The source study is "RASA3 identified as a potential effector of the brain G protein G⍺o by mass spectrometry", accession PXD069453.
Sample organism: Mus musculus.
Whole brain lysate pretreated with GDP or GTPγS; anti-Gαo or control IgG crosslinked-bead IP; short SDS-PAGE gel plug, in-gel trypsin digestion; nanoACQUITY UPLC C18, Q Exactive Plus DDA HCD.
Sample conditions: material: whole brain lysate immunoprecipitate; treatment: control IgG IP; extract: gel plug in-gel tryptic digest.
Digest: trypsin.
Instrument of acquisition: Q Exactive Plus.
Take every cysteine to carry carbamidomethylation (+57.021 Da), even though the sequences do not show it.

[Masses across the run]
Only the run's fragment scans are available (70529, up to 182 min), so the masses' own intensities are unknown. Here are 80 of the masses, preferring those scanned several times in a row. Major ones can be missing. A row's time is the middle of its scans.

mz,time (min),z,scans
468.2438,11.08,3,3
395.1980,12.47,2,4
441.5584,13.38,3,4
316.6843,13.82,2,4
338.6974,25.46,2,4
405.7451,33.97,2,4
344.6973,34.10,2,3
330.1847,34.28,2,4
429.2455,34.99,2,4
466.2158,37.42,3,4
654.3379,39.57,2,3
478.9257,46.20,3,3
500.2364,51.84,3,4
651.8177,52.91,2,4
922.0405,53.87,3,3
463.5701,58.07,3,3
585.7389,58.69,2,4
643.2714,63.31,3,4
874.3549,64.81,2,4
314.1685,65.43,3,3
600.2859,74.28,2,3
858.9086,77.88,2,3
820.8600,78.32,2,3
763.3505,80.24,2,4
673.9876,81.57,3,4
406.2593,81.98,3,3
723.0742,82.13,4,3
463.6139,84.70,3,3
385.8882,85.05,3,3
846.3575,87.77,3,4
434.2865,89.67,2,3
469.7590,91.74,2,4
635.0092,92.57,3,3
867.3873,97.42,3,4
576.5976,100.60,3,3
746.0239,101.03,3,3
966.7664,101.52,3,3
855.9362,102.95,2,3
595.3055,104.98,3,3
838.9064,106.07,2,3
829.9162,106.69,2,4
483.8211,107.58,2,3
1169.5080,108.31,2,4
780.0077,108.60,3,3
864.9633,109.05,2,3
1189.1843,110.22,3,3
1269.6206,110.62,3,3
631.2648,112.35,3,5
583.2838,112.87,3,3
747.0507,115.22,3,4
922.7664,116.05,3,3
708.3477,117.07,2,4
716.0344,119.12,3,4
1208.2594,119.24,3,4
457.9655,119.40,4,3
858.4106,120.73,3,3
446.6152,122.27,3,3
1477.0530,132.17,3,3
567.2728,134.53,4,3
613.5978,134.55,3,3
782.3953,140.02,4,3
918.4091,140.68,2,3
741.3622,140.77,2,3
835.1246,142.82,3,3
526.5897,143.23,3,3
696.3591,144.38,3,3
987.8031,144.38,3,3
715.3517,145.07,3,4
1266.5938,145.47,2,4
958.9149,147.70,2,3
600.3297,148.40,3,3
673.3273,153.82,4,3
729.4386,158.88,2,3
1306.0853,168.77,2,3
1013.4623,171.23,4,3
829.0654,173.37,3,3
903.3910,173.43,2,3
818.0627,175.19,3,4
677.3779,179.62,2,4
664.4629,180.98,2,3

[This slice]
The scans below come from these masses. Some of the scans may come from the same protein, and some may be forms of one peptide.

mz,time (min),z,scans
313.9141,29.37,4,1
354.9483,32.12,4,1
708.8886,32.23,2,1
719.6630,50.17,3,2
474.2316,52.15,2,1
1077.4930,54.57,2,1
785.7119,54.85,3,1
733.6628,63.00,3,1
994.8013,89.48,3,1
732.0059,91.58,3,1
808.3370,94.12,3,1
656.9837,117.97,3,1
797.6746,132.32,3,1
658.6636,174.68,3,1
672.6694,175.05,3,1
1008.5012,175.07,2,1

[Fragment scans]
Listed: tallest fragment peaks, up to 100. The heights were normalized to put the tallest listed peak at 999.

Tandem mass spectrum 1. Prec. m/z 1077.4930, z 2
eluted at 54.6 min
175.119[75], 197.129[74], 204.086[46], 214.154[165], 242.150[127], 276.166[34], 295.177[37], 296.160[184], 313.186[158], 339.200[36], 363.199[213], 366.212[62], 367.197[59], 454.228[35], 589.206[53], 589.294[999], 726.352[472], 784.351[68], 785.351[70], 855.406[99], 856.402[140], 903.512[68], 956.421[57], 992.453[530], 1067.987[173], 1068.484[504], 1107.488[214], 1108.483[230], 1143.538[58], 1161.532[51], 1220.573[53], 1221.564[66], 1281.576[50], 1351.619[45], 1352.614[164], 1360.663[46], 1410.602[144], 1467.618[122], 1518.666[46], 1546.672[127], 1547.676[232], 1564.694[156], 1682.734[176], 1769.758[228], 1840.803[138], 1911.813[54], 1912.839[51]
Peptide call: QLAASSQ(deam)DMIDHEHPESTR selected as M+1 (75%) or QLAASSQDMIDHEHPESTR selected as M+2 (10%)
The 1 Da shift has two readings: isotope or deamidation.
Source protein: Spectrin beta chain (Sptbn2, Q68FG2)
Annotated peaks (best match):
y1+ +R	175.12
y2+ +T	276.17
y3+ +S	363.20
y5+ +PE	589.29
y6+ +H	726.35
y7+ +E	855.41
y8+ +H	992.45
y9+ +D	1107.49
y10+ +I	1220.57
y11+ +M	1351.62
y14+ +SQ(deam)D	1682.73
y15+ +S	1769.76
y16+ +A	1840.80
y17+ +A	1911.81
y17++	956.42
b2+ +QL	242.15
b3+ +A	313.19
b11+	1161.53
b14+ +HEH	1564.69
b3-H2O+	295.18
b3-NH3+	296.16
b4-H2O+	366.21
b4-NH3+	367.20
b5-NH3+	454.23
b8-H2O+	784.35
b8-NH3+	785.35
b13-NH3+	1410.60
b14-H2O+	1546.67
b14-NH3+	1547.68
a2+	214.15
parent-H2O++	1067.99
parent-NH3++	1068.48
y7+ 13C	856.40
y9+ 13C	1108.48
y11+ 13C	1352.61

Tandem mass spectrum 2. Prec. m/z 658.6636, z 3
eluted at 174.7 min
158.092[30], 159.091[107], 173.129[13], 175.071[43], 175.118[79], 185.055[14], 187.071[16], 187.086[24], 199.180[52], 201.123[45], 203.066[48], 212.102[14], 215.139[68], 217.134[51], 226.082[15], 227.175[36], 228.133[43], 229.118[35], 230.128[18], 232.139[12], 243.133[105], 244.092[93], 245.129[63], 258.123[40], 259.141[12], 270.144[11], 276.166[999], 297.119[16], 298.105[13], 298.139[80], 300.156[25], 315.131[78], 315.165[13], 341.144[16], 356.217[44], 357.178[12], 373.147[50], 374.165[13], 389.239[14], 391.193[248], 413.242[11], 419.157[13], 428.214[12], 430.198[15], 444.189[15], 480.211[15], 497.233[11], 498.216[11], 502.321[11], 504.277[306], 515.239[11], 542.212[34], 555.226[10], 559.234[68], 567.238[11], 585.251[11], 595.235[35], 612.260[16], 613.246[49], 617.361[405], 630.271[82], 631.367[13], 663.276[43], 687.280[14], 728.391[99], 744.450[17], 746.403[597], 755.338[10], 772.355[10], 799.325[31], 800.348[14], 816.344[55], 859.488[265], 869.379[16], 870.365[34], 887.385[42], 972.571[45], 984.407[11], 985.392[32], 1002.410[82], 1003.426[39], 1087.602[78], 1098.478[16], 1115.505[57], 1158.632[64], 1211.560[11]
Peptide call: DSLNEAWADLLELLDTR (99%)
Source protein: Spectrin beta chain (Sptbn2, Q68FG2)
Annotated peaks:
y1+ +R	175.12
y2+ +T	276.17
y3+ +D	391.19
y4+ +L	504.28
y5+ +L	617.36
y6+ +E	746.40
y7+ +L	859.49
y8+ +L	972.57
y9+ +D	1087.60
y10+ +A	1158.63
b2+ +DS	203.07
b4+ +LN	430.20
b5+ +E	559.23
b6+ +A	630.27
b7+ +W	816.34
b8+ +A	887.39
b9+ +D	1002.41
b10+ +L	1115.51
y1-NH3+	158.09
y2-NH3+	259.14
y3-NH3+	374.17
y6-H2O+	728.39
b2-H2O+	185.06
b3-H2O+	298.14
b5-NH3+	542.21
b6-H2O+	612.26
b6-NH3+	613.25
b7-NH3+	799.33
b8-H2O+	869.38
b8-NH3+	870.37
b9-H2O+	984.41
b9-NH3+	985.39
b10-NH3+	1098.48
b11-NH3+	1211.56
a2+	175.07
SL-CO internal	173.13
AD internal	187.07
LL-CO internal	199.18
SL internal	201.12
LE-CO internal	215.14
NE-H2O internal	226.08
LL internal	227.18
LN internal	228.13
DL internal	229.12
AW-CO internal	230.13
LE internal	243.13
NE internal	244.09
AW internal	258.12
NEA-H2O internal	297.12
ADL internal	300.16
NEA internal	315.13
SLN internal	315.17
LLE internal	356.22
LNE internal	357.18
ADLL internal	413.24
LNEA internal	428.21
AWAD internal	444.19
imm. W	159.09

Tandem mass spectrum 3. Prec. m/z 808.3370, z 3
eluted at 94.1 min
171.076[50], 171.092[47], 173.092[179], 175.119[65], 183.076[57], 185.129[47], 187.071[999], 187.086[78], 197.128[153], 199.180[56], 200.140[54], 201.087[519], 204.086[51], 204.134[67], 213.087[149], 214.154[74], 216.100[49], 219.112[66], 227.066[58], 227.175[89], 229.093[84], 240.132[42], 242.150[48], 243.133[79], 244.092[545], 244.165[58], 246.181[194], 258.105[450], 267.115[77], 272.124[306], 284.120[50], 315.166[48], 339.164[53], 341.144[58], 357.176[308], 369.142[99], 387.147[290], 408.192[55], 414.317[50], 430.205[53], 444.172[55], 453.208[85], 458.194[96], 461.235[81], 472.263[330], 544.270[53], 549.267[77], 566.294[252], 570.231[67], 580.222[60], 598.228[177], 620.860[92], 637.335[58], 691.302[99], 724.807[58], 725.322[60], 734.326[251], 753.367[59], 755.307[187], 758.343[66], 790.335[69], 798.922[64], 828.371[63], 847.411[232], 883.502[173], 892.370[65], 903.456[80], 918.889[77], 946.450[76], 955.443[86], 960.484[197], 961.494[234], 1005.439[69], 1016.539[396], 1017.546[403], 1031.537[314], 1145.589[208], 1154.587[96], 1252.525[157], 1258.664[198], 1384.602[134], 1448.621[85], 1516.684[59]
Peptide call: DAAEAEAWMGEQELHM(ox)M(ox)GQEK (99%)
Source protein: Spectrin beta chain (Sptbn2, Q68FG2)
Annotated peaks:
y4+	461.24
y6+ +M(ox)M(ox)	755.31
y7+ +H	892.37
y8+ +L	1005.44
y12+	1448.62
y12++	724.81
y13++ +M	790.34
y15++ +AW	918.89
b2+ +DA	187.07
b3+ +A	258.11
b4+ +E	387.15
b5+ +A	458.19
y5-CH4SO+	544.27
y7-CH4SO+	828.37
b4-H2O+	369.14
AAE internal	272.12
GEQE internal	444.17

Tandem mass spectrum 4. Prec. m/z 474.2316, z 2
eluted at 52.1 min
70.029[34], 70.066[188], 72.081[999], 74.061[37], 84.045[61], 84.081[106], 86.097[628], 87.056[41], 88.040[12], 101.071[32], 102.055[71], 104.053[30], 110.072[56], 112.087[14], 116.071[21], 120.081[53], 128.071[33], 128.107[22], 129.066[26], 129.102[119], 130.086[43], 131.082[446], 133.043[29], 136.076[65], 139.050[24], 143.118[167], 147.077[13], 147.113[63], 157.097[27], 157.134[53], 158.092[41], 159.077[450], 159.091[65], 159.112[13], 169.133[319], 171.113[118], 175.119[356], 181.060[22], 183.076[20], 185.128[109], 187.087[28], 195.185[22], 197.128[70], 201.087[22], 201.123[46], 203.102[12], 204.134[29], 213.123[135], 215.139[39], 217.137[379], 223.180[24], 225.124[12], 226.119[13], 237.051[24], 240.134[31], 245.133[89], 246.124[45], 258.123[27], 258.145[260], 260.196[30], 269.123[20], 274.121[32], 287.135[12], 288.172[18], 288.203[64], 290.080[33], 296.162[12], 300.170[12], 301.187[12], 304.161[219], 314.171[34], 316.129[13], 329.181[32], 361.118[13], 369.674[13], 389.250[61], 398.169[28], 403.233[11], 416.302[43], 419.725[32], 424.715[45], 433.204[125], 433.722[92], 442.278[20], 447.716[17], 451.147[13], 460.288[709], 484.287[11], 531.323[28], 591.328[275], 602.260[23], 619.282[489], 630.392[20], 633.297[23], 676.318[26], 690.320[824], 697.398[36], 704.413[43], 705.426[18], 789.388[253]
Peptide call: SAVAWEER (99%)
Source protein: Spectrin beta chain (Sptbn2, Q68FG2)
Annotated peaks:
y1+ +R	175.12
y2+ +E	304.16
y3+ +E	433.20
y4+ +W	619.28
y5+ +A	690.32
y6+ +V	789.39
b2+ +SA	159.08
b3+ +V	258.15
b4+ +A	329.18
y1-NH3+	158.09
y2-NH3+	287.14
y4-NH3+	602.26
b3-H2O+	240.13
a2+	131.08
a4+	301.19
AV-CO internal	143.12
AV internal	171.11
AW internal	258.12
WE internal	316.13
imm. V	72.08
imm. E-H2O	84.05
imm. E	102.06
imm. R-NH3	112.09
imm. W	159.09

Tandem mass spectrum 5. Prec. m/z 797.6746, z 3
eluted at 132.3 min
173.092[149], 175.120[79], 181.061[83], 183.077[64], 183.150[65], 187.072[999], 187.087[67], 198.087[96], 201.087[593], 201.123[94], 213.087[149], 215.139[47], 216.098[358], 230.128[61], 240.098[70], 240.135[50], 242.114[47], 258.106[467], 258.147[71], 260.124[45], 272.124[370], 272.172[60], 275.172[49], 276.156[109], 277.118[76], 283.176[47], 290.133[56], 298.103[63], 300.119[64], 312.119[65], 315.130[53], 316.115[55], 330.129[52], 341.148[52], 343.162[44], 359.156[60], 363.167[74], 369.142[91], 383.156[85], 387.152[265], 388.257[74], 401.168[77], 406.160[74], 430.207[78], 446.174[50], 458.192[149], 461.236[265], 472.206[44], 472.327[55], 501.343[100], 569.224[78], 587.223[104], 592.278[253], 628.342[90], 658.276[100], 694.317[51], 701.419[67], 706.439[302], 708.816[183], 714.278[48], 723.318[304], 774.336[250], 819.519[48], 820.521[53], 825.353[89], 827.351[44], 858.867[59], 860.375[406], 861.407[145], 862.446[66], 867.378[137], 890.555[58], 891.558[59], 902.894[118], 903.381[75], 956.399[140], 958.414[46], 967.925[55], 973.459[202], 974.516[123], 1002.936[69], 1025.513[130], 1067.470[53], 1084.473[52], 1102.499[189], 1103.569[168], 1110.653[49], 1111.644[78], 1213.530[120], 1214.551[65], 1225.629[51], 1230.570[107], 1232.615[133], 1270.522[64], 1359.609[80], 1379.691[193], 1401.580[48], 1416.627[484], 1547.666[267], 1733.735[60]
Against scan 3, this peptide measures about 31.99 Da lighter. Recurring here: that scan's b2+, b3+, b4+, b5+ and y4+. Moved by the same mass, divided by the ion's charge: scan 3's y6+ to 723.32, y7+ to 860.38, y8+ to 973.46, y12+ to 1416.63, y12++ to 708.82.
Peptide call: DAAEAEAWMGEQELHMMGQEK (99%)
Source protein: Spectrin beta chain (Sptbn2, Q68FG2)
Annotated peaks:
y2+ +EK	276.16
y4+ +GQ	461.24
y5+ +M	592.28
y6+ +M	723.32
y7+ +H	860.38
y8+ +L	973.46
y9+ +E	1102.50
y10+ +Q	1230.57
y11+ +E	1359.61
y12+ +G	1416.63
y12++	708.82
y13+ +M	1547.67
y13++	774.34
y14+ +W	1733.74
y14++	867.38
y15++ +A	902.89
y17++ +AE	1002.94
y18++ +E	1067.47
b2+ +DA	187.07
b3+ +A	258.11
b4+ +E	387.15
b5+ +A	458.19
b6+ +E	587.22
b7+ +A	658.28
y2-H2O+	258.15
y10-NH3+	1213.53
y14-NH3++	858.87
y16-H2O++	958.41
b3-H2O+	240.10
b4-H2O+	369.14
b6-H2O+	569.22
a4+	359.16
AE-CO internal	173.09
AE-H2O internal	183.08
AE internal	201.09
AAE internal	272.12
EAE-H2O internal	312.12
GEQ internal	315.13
EAE internal	330.13
AAEA internal	343.16
AEAE internal	401.17
MGEQ internal	446.17
Likely co-fragmented peptide: TTGIVMDSGDGVTHTVPIYEGYALPHAILR [z=4] - y1+ 175.12, b3+ 260.12, y4+ 472.33, y6+ 706.44, y7+ 819.52, y8+ 890.56

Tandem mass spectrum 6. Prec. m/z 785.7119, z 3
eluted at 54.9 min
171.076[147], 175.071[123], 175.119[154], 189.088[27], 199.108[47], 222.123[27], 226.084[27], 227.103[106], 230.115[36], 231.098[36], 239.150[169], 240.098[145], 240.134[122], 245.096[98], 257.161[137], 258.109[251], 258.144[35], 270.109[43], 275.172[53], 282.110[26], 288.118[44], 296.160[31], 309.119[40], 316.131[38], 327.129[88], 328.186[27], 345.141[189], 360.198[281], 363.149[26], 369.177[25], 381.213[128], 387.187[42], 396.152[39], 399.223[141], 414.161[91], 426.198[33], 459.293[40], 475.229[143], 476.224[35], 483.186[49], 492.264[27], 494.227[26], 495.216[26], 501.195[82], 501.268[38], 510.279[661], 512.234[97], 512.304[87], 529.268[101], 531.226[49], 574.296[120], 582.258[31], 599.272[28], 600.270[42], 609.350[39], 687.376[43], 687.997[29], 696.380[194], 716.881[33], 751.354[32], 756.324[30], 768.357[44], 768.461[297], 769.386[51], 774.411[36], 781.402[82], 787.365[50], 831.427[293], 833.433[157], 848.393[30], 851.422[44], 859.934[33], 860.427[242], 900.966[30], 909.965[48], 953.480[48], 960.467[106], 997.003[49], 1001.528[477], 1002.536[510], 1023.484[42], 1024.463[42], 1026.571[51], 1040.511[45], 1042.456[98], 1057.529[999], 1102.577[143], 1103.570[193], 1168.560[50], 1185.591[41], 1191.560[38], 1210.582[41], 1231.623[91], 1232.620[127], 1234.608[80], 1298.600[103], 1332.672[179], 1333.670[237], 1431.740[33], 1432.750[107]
Peptide call: KQPPTSEPM(ox)ASQPEGSLVDGQR (99%)
Source protein: Spectrin beta chain (Sptbn2, Q68FG2)
Annotated peaks:
y1+ +R	175.12
y3+ +GQ	360.20
y4+ +D	475.23
y5+ +V	574.30
y6+ +L	687.38
y7+ +S	774.41
y8+ +G	831.43
y9+ +E	960.47
y10+ +P	1057.53
y10++	529.27
y11+ +Q	1185.59
b2+ +KQ	257.16
b12+	1298.60
y10-NH3+	1040.51
y11-NH3+	1168.56
b2-H2O+	239.15
b2-NH3+	240.13
b7-NH3+	751.35
b12-CH4SO+	1234.61
GSL internal	258.14
PPT internal	296.16
PM(ox)A internal	316.13
LVD internal	328.19
EGSL internal	387.19
PPTSE internal	512.23
PM(ox)ASQ internal	531.23

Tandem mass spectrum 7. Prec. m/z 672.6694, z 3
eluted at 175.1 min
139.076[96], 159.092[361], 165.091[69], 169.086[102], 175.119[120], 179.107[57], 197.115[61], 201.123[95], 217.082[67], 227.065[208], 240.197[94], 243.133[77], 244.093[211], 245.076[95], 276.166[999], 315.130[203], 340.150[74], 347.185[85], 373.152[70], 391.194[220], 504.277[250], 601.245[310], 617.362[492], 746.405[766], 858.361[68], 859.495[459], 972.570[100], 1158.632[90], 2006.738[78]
Compared with scan 2, this peptide measures about 42.02 Da heavier. The peaks in common include that scan's y2+, y3+, y4+, y5+, y6+, y7+, y8+ and y10+. Moved by the same mass: that scan's b2+ to 245.08, b5+ to 601.25, b7+ to 858.36.
Peptide call: (ac)-DSLNEAWADLLELLDTR (85%) or another sequence or form (15%)
Source protein: Spectrin beta chain (Sptbn2, Q68FG2)
Annotated peaks:
y1+ +R	175.12
y2+ +T	276.17
y3+ +D	391.19
y4+ +L	504.28
y5+ +L	617.36
y6+ +E	746.41
y7+ +L	859.50
y8+ +L	972.57
y10+ +AD	1158.63
b2+ +(ac)-DS	245.08
b5+ +LNE	601.25
b7+ +AW	858.36
b2-H2O+	227.07
b3-H2O+	340.15
a2+	217.08
SL internal	201.12
LE internal	243.13
NE internal	244.09
NEA internal	315.13
WAD internal	373.15
imm. W	159.09

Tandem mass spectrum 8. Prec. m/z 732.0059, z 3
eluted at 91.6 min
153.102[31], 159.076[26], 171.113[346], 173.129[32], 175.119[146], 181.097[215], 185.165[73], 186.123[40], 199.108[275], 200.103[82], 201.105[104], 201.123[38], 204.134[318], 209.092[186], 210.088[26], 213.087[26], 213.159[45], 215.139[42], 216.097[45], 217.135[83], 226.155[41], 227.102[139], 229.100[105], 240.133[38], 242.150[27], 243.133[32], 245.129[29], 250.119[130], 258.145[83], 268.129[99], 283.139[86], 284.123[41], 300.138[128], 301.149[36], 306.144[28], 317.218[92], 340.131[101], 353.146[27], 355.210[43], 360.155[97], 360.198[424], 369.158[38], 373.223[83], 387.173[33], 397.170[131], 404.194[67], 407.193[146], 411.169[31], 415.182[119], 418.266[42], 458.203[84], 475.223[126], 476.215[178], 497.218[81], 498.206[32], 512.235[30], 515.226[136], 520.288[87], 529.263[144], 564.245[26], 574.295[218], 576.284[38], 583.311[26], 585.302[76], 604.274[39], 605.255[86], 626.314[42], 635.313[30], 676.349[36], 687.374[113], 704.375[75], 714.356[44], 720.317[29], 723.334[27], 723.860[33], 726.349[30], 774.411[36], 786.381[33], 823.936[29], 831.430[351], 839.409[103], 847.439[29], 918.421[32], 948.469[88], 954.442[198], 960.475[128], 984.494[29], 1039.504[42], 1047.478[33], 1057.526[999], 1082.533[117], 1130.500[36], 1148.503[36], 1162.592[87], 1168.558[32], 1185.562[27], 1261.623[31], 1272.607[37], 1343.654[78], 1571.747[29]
Compared with scan 6, this peptide measures about 161.12 Da lighter. Shared peaks include scan 6's y4+, y5+, y6+, y7+, y8+, y9+, y10+ and y10++.
Peptide call: (pyro)-QPPTSEPMASQPEGSLVDGQR (99%)
Source protein: Spectrin beta chain (Sptbn2, Q68FG2)
Annotated peaks:
y1+ +R	175.12
y3+ +GQ	360.20
y4+ +D	475.22
y5+ +V	574.30
y6+ +L	687.37
y7+ +S	774.41
y8+ +G	831.43
y9+ +E	960.48
y10+ +P	1057.53
y10++	529.26
y12+ +SQ	1272.61
y13+ +A	1343.65
y15+ +PM	1571.75
y15++	786.38
b2+ +(pyro)-QP	209.09
b3+ +P	306.14
b4+ +T	407.19
b7+ +SEP	720.32
y4-NH3+	458.20
y10-H2O+	1039.50
y11-NH3+	1168.56
b5-H2O+	476.22
b6-H2O+	605.26
a2+	181.10
AS internal	159.08
PT-CO internal	171.11
SL-CO internal	173.13
LV-CO internal	185.17
PT internal	199.11
PM-CO internal	201.11
SL internal	201.12
LV internal	213.16
SQ internal	216.10
EP internal	227.10
PM internal	229.10
GSL-H2O internal	240.13
GSL internal	258.15
PEG internal	284.12
PMA internal	300.14
PTSE internal	415.18
PPTSE internal	512.24
PMASQ internal	515.23
PEGSLV internal	583.31

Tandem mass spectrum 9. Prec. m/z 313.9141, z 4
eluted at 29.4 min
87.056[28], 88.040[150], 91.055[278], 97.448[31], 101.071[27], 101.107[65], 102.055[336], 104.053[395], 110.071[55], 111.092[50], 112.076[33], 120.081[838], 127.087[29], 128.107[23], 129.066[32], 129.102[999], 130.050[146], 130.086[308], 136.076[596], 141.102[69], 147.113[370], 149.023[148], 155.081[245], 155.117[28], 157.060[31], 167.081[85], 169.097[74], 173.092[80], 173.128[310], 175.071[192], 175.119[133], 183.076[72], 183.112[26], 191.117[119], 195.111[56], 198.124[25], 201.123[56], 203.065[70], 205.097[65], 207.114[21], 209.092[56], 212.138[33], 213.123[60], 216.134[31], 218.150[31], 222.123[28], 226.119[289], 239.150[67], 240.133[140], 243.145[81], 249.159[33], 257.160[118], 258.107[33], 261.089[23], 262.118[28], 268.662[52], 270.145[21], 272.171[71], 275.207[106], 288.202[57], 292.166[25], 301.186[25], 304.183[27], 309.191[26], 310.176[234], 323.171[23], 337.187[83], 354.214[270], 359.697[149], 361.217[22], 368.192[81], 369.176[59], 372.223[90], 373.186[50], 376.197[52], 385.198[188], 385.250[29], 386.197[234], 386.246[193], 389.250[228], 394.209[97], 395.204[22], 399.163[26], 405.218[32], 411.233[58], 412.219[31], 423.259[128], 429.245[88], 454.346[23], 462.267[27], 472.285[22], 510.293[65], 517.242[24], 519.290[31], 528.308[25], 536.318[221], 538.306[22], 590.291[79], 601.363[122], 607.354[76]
Peptide call: KQEMEAFNKK (99%)
Source protein: Spectrin beta chain (Sptbn2, Q68FG2)
Annotated peaks:
y1+ +K	147.11
y2+ +K	275.21
y3+ +N	389.25
y4+ +F	536.32
y4++	268.66
y5+ +A	607.35
y5++	304.18
b2+ +KQ	257.16
b4+ +EM	517.24
y1-H2O+	129.10
y1-NH3+	130.09
y3-NH3+	372.22
y4-NH3+	519.29
y6-H2O++	359.70
b2-H2O+	239.15
b2-NH3+	240.13
b2-H2O++	120.08
b3-H2O+	368.19
b3-NH3+	369.18
a1+	101.11
imm. N	87.06
imm. Q	101.07
imm. E	102.06
imm. M	104.05

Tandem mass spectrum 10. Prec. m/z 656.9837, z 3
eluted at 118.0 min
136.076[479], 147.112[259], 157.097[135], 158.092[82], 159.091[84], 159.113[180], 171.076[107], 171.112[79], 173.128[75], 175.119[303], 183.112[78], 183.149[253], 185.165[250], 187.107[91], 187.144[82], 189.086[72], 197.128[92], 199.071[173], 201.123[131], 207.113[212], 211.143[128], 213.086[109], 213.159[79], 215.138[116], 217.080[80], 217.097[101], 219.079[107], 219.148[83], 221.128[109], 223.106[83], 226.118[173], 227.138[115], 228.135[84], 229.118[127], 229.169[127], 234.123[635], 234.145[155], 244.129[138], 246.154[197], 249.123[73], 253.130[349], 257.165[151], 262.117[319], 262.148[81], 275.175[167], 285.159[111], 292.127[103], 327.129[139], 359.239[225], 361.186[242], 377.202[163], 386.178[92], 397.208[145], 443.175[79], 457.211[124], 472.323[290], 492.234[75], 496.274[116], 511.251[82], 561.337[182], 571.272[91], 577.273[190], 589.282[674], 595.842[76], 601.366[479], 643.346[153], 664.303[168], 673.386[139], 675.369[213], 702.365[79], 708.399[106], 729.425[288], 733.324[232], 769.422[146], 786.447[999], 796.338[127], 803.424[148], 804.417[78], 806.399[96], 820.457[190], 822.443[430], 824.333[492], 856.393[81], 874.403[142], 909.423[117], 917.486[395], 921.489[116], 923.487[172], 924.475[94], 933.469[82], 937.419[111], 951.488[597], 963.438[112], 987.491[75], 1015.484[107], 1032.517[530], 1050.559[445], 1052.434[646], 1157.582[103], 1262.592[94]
Peptide call: ADRFSSCIDMGQELLAR (99%)
Source protein: Spectrin beta chain (Sptbn2, Q68FG2)
Annotated peaks:
y1+ +R	175.12
y2+ +A	246.15
y3+ +L	359.24
y4+ +L	472.32
y5+ +E	601.37
y6+ +Q	729.43
y7+ +G	786.45
y8+ +M	917.49
y9+ +D	1032.52
b5+	577.27
b6+ +S	664.30
b7+ +C	824.33
b8+ +I	937.42
y1-NH3+	158.09
y7-NH3+	769.42
y9-NH3+	1015.48
a7+	796.34
a8+	909.42

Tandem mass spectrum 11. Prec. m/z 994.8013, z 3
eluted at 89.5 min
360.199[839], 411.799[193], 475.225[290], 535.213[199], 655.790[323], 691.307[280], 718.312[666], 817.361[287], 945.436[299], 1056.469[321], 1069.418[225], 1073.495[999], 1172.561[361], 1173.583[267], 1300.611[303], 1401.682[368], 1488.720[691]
Peptide call: RHCAYEHDIQALSTQVQQVQDDGQR (99%)
Source protein: Spectrin beta chain (Sptbn2, Q68FG2)
Annotated peaks:
y3+ +GQR	360.20
y4+ +D	475.23
y6+ +QD	718.31
y8+ +QV	945.44
y9+ +Q	1073.50
y10+ +V	1172.56
y11+ +Q	1300.61
y12+ +T	1401.68
y13+ +S	1488.72
b8+	1069.42
b8++	535.21
b10++ +IQ	655.79
b11++ +A	691.31
y9-NH3+	1056.47

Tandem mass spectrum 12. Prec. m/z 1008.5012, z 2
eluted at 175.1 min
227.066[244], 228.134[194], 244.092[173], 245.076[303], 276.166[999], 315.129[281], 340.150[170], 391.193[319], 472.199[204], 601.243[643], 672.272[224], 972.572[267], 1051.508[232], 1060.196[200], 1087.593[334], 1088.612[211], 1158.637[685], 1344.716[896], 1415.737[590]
Same neutral mass as scan 7, in a different charge state and at about the same time. Shared peaks include that scan's b2+, b5+, y2+, y3+, y8+ and y10+.
Peptide call: (ac)-DSLNEAWADLLELLDTR (85%) or another sequence or form (15%)
Source protein: Spectrin beta chain (Sptbn2, Q68FG2)
Annotated peaks:
y2+ +TR	276.17
y3+ +D	391.19
y8+	972.57
y9+ +D	1087.59
y10+ +A	1158.64
y11+ +W	1344.72
y12+ +A	1415.74
b2+ +(ac)-DS	245.08
b4+ +LN	472.20
b5+ +E	601.24
b6+ +A	672.27
b2-H2O+	227.07
b3-H2O+	340.15
LN internal	228.13
NE internal	244.09
NEA internal	315.13

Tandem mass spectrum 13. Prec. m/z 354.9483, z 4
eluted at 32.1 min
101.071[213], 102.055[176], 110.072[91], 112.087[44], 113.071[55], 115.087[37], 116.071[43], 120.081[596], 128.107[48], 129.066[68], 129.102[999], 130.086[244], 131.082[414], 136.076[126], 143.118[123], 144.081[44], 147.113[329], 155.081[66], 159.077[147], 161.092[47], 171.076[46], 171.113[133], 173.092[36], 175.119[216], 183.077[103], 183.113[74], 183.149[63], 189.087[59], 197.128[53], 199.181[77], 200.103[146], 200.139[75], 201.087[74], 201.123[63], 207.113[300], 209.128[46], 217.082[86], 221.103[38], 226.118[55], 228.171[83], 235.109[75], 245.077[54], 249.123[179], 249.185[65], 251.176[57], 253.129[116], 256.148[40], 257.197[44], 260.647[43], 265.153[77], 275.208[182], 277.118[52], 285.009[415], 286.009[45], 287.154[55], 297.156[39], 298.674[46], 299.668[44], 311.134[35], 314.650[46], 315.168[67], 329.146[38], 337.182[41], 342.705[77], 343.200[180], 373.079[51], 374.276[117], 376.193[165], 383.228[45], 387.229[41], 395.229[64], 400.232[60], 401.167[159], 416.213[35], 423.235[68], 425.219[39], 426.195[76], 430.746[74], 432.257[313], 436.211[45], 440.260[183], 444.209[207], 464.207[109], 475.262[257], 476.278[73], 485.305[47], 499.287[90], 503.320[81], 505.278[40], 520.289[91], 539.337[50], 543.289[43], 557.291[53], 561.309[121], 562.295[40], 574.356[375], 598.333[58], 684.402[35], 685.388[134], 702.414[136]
Peptide call: AKDELSAQAEVKK (99%)
Source protein: Spectrin beta chain (Sptbn2, Q68FG2)
Annotated peaks:
y1+ +K	147.11
y2+ +K	275.21
y3+ +V	374.28
y4+ +E	503.32
y5+ +A	574.36
y6+ +Q	702.41
y7++ +A	387.23
y8++ +S	430.75
b2+ +AK	200.14
b3+ +D	315.17
b4+ +E	444.21
b5+ +L	557.29
y1-H2O+	129.10
y1-NH3+	130.09
y2-H2O+	257.20
y4-H2O+	485.31
y6-H2O+	684.40
y6-NH3+	685.39
y6-H2O++	342.71
y6-NH3++	343.20
b2-NH3+	183.11
b3-H2O+	297.16
b4-H2O+	426.20
a4+	416.21
QAE-H2O internal	311.13
QAE internal	329.15
imm. Q	101.07
imm. E	102.06

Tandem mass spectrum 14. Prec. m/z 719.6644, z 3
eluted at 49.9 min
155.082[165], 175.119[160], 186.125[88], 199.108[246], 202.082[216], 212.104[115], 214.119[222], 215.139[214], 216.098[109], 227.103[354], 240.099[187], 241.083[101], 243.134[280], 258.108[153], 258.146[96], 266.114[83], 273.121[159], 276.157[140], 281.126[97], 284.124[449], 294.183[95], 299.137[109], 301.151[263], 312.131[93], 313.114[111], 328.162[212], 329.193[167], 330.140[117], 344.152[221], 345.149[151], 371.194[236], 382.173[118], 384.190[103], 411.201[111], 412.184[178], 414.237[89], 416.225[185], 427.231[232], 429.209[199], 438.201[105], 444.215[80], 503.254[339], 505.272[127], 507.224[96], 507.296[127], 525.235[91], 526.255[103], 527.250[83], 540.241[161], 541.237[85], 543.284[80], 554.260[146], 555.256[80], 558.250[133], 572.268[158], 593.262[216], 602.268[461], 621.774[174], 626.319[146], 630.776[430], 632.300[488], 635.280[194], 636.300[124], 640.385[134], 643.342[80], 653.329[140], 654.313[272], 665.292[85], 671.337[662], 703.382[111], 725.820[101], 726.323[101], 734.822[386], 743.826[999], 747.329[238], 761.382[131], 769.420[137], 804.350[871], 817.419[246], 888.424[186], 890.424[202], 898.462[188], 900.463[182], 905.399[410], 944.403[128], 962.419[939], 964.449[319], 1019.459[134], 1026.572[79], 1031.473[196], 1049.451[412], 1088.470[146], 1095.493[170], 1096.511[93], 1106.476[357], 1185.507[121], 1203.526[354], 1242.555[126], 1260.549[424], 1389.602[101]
Peptide call: LEQSNVPEGPGSGTGDESSGPR (99%)
Source protein: Spectrin beta chain (Sptbn2, Q68FG2)
Annotated peaks:
y1+ +R	175.12
y3+ +GP	329.19
y4+ +S	416.23
y5+ +S	503.25
y6+ +E	632.30
y7+ +D	747.33
y8+ +G	804.35
y9+ +T	905.40
y10+ +G	962.42
y11+ +S	1049.45
y11++	525.24
y12+ +G	1106.48
y13+ +P	1203.53
y13++	602.27
y14+ +G	1260.55
y14++	630.78
y15+ +E	1389.60
y16++ +P	743.83
b2+ +LE	243.13
b3+ +Q	371.19
b5+ +SN	572.27
b6+ +V	671.34
y10-H2O+	944.40
y12-H2O+	1088.47
y13-H2O+	1185.51
y13-H2O++	593.26
y14-H2O++	621.77
y16-H2O++	734.82
b5-H2O+	554.26
b6-H2O+	653.33
b6-NH3+	654.31
a2+	215.14
a6+	643.34
GP internal	155.08
NV-CO internal	186.13
PE-CO internal	199.11
SN internal	202.08
GPG internal	212.10
NV internal	214.12
QS internal	216.10
PE internal	227.10
EQ-H2O internal	240.10
EQ internal	258.11
PEG-H2O internal	266.11
PEG internal	284.12
GPGS internal	299.14
SNV internal	301.15
QSN-H2O internal	312.13
QSN internal	330.14
QSNV internal	429.21
PEGPG internal	438.20

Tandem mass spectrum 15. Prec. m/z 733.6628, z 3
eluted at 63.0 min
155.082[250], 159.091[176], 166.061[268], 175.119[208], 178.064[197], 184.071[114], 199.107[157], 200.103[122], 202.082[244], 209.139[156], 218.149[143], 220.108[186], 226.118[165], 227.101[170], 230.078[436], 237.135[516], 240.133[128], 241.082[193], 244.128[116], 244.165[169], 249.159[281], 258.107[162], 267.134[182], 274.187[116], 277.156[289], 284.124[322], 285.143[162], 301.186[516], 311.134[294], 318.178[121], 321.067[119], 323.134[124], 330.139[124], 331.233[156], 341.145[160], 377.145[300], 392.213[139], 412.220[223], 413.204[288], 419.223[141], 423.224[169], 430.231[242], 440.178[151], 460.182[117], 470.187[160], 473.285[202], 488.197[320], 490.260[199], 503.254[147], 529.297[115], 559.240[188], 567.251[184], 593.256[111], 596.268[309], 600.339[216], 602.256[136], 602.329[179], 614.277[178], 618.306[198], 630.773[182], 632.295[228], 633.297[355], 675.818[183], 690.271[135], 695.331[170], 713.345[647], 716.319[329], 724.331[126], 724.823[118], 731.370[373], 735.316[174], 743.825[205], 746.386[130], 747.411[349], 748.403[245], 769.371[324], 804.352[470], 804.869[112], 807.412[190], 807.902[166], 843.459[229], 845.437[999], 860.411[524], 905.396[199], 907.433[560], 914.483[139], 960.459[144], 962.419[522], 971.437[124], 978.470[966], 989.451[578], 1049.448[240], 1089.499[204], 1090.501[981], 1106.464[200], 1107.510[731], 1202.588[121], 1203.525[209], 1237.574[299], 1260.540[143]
Against scan 14, the neutral mass is about 42.00 Da heavier. Shared peaks include that scan's y10+, y11+, y12+, y13+, y13++, y14+, y14++ and y16++. Shifted by that mass: scan 14's b5+ to 614.28, b6+ to 713.35.
Peptide call: (ac)-LEQSNVPEGPGSGTGDESSGPR (75%) or another sequence or form (25%)
Source protein: Spectrin beta chain (Sptbn2, Q68FG2), if the peptide is right
Annotated peaks:
y1+ +R	175.12
y5+	503.25
y6+ +E	632.30
y8+ +GD	804.35
y9+ +T	905.40
y10+ +G	962.42
y11+ +S	1049.45
y12+ +G	1106.46
y13+ +P	1203.53
y13++	602.26
y14+ +G	1260.54
y14++	630.77
y16++ +PE	743.83
b2+ +(ac)-LE	285.14
b3+ +Q	413.20
b5+ +SN	614.28
b6+ +V	713.35
b12+	1237.57
y4-NH3++	200.10
y13-H2O++	593.26
y16-NH3++	735.32
b2-H2O+	267.13
b5-H2O+	596.27
b6-H2O+	695.33
b9-H2O+	978.47
GSG-H2O internal	184.07
GSG internal	202.08
PEG internal	284.12
QSN internal	330.14
EGPG internal	341.15

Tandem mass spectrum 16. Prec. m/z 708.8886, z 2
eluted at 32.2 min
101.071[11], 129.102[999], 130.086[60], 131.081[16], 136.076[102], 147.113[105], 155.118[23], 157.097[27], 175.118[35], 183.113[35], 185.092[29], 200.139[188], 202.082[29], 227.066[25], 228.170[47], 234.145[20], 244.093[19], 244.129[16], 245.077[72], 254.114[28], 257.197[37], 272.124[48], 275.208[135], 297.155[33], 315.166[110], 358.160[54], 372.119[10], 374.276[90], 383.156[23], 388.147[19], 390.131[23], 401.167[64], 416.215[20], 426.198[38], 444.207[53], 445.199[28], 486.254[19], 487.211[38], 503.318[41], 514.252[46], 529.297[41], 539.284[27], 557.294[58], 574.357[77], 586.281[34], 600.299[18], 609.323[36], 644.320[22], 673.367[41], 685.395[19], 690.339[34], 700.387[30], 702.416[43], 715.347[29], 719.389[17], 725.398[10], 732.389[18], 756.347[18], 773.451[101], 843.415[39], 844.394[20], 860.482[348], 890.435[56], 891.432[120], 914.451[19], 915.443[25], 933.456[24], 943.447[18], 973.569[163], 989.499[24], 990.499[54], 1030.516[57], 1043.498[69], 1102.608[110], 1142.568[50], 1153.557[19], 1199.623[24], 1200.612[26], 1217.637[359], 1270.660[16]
The same neutral mass as scan 13, in a different charge state and at about the same time. The peaks in common include that scan's b4+, b5+, y1+, y2+, y3+, y4+, y5+ and y6+.
Peptide call: AKDELSAQAEVKK (99%)
Source protein: Spectrin beta chain (Sptbn2, Q68FG2)
Annotated peaks:
y1+ +K	147.11
y2+ +K	275.21
y3+ +V	374.28
y4+ +E	503.32
y5+ +A	574.36
y6+ +Q	702.42
y7+ +A	773.45
y8+ +S	860.48
y9+ +L	973.57
y10+ +E	1102.61
y11+ +D	1217.64
y11++	609.32
y12++ +K	673.37
b2+ +AK	200.14
b3+ +D	315.17
b4+ +E	444.21
b5+ +L	557.29
b6+ +S	644.32
b8+ +AQ	843.42
b9+ +A	914.45
b10+ +E	1043.50
b11+ +V	1142.57
b12+ +K	1270.66
y1-H2O+	129.10
y1-NH3+	130.09
y2-H2O+	257.20
y11-H2O+	1199.62
y11-NH3+	1200.61
b2-NH3+	183.11
b3-H2O+	297.16
b4-H2O+	426.20
b5-H2O+	539.28
a4+	416.22
a5+	529.30
DE-H2O internal	227.07
VK internal	228.17
KD internal	244.13
DE internal	245.08
DEL internal	358.16
KDEL internal	486.25
imm. Q	101.07

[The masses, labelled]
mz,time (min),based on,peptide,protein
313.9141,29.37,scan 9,KQEMEAFNKK,Sptbn2
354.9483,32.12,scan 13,AKDELSAQAEVKK,Sptbn2
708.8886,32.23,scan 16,AKDELSAQAEVKK,Sptbn2
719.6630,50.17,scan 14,LEQSNVPEGPGSGTGDESSGPR,Sptbn2
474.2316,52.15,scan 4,SAVAWEER,Sptbn2
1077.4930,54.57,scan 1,QLAASSQ(deam)DMIDHEHPESTR selected as M+1 (uncertain),Sptbn2
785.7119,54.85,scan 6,KQPPTSEPM(ox)ASQPEGSLVDGQR,Sptbn2
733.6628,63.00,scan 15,(ac)-LEQSNVPEGPGSGTGDESSGPR (uncertain),"Sptbn2, if the peptide is right"
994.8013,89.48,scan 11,RHCAYEHDIQALSTQVQQVQDDGQR,Sptbn2
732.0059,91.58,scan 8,(pyro)-QPPTSEPMASQPEGSLVDGQR,Sptbn2
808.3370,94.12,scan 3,DAAEAEAWMGEQELHM(ox)M(ox)GQEK,Sptbn2
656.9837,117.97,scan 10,ADRFSSCIDMGQELLAR,Sptbn2
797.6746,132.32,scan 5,DAAEAEAWMGEQELHMMGQEK,Sptbn2
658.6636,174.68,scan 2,DSLNEAWADLLELLDTR,Sptbn2
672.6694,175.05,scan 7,(ac)-DSLNEAWADLLELLDTR,Sptbn2
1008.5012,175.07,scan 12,(ac)-DSLNEAWADLLELLDTR,Sptbn2

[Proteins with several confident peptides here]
- Scans 1, 2, 3, 4, 5, 6, 7, 8, 9, 10, 11, 12, 13, 14 and 16: 11 peptides of Spectrin beta chain (Sptbn2, Q68FG2). These scans cover residues 1596-1629, 1646-1664, 1777-1793, 1841-1865, 1960-1976, 2061-2068, 2096-2117, 2158-2179 and 2228-2237 of its 2388 residues. Scan 15 may belong here too.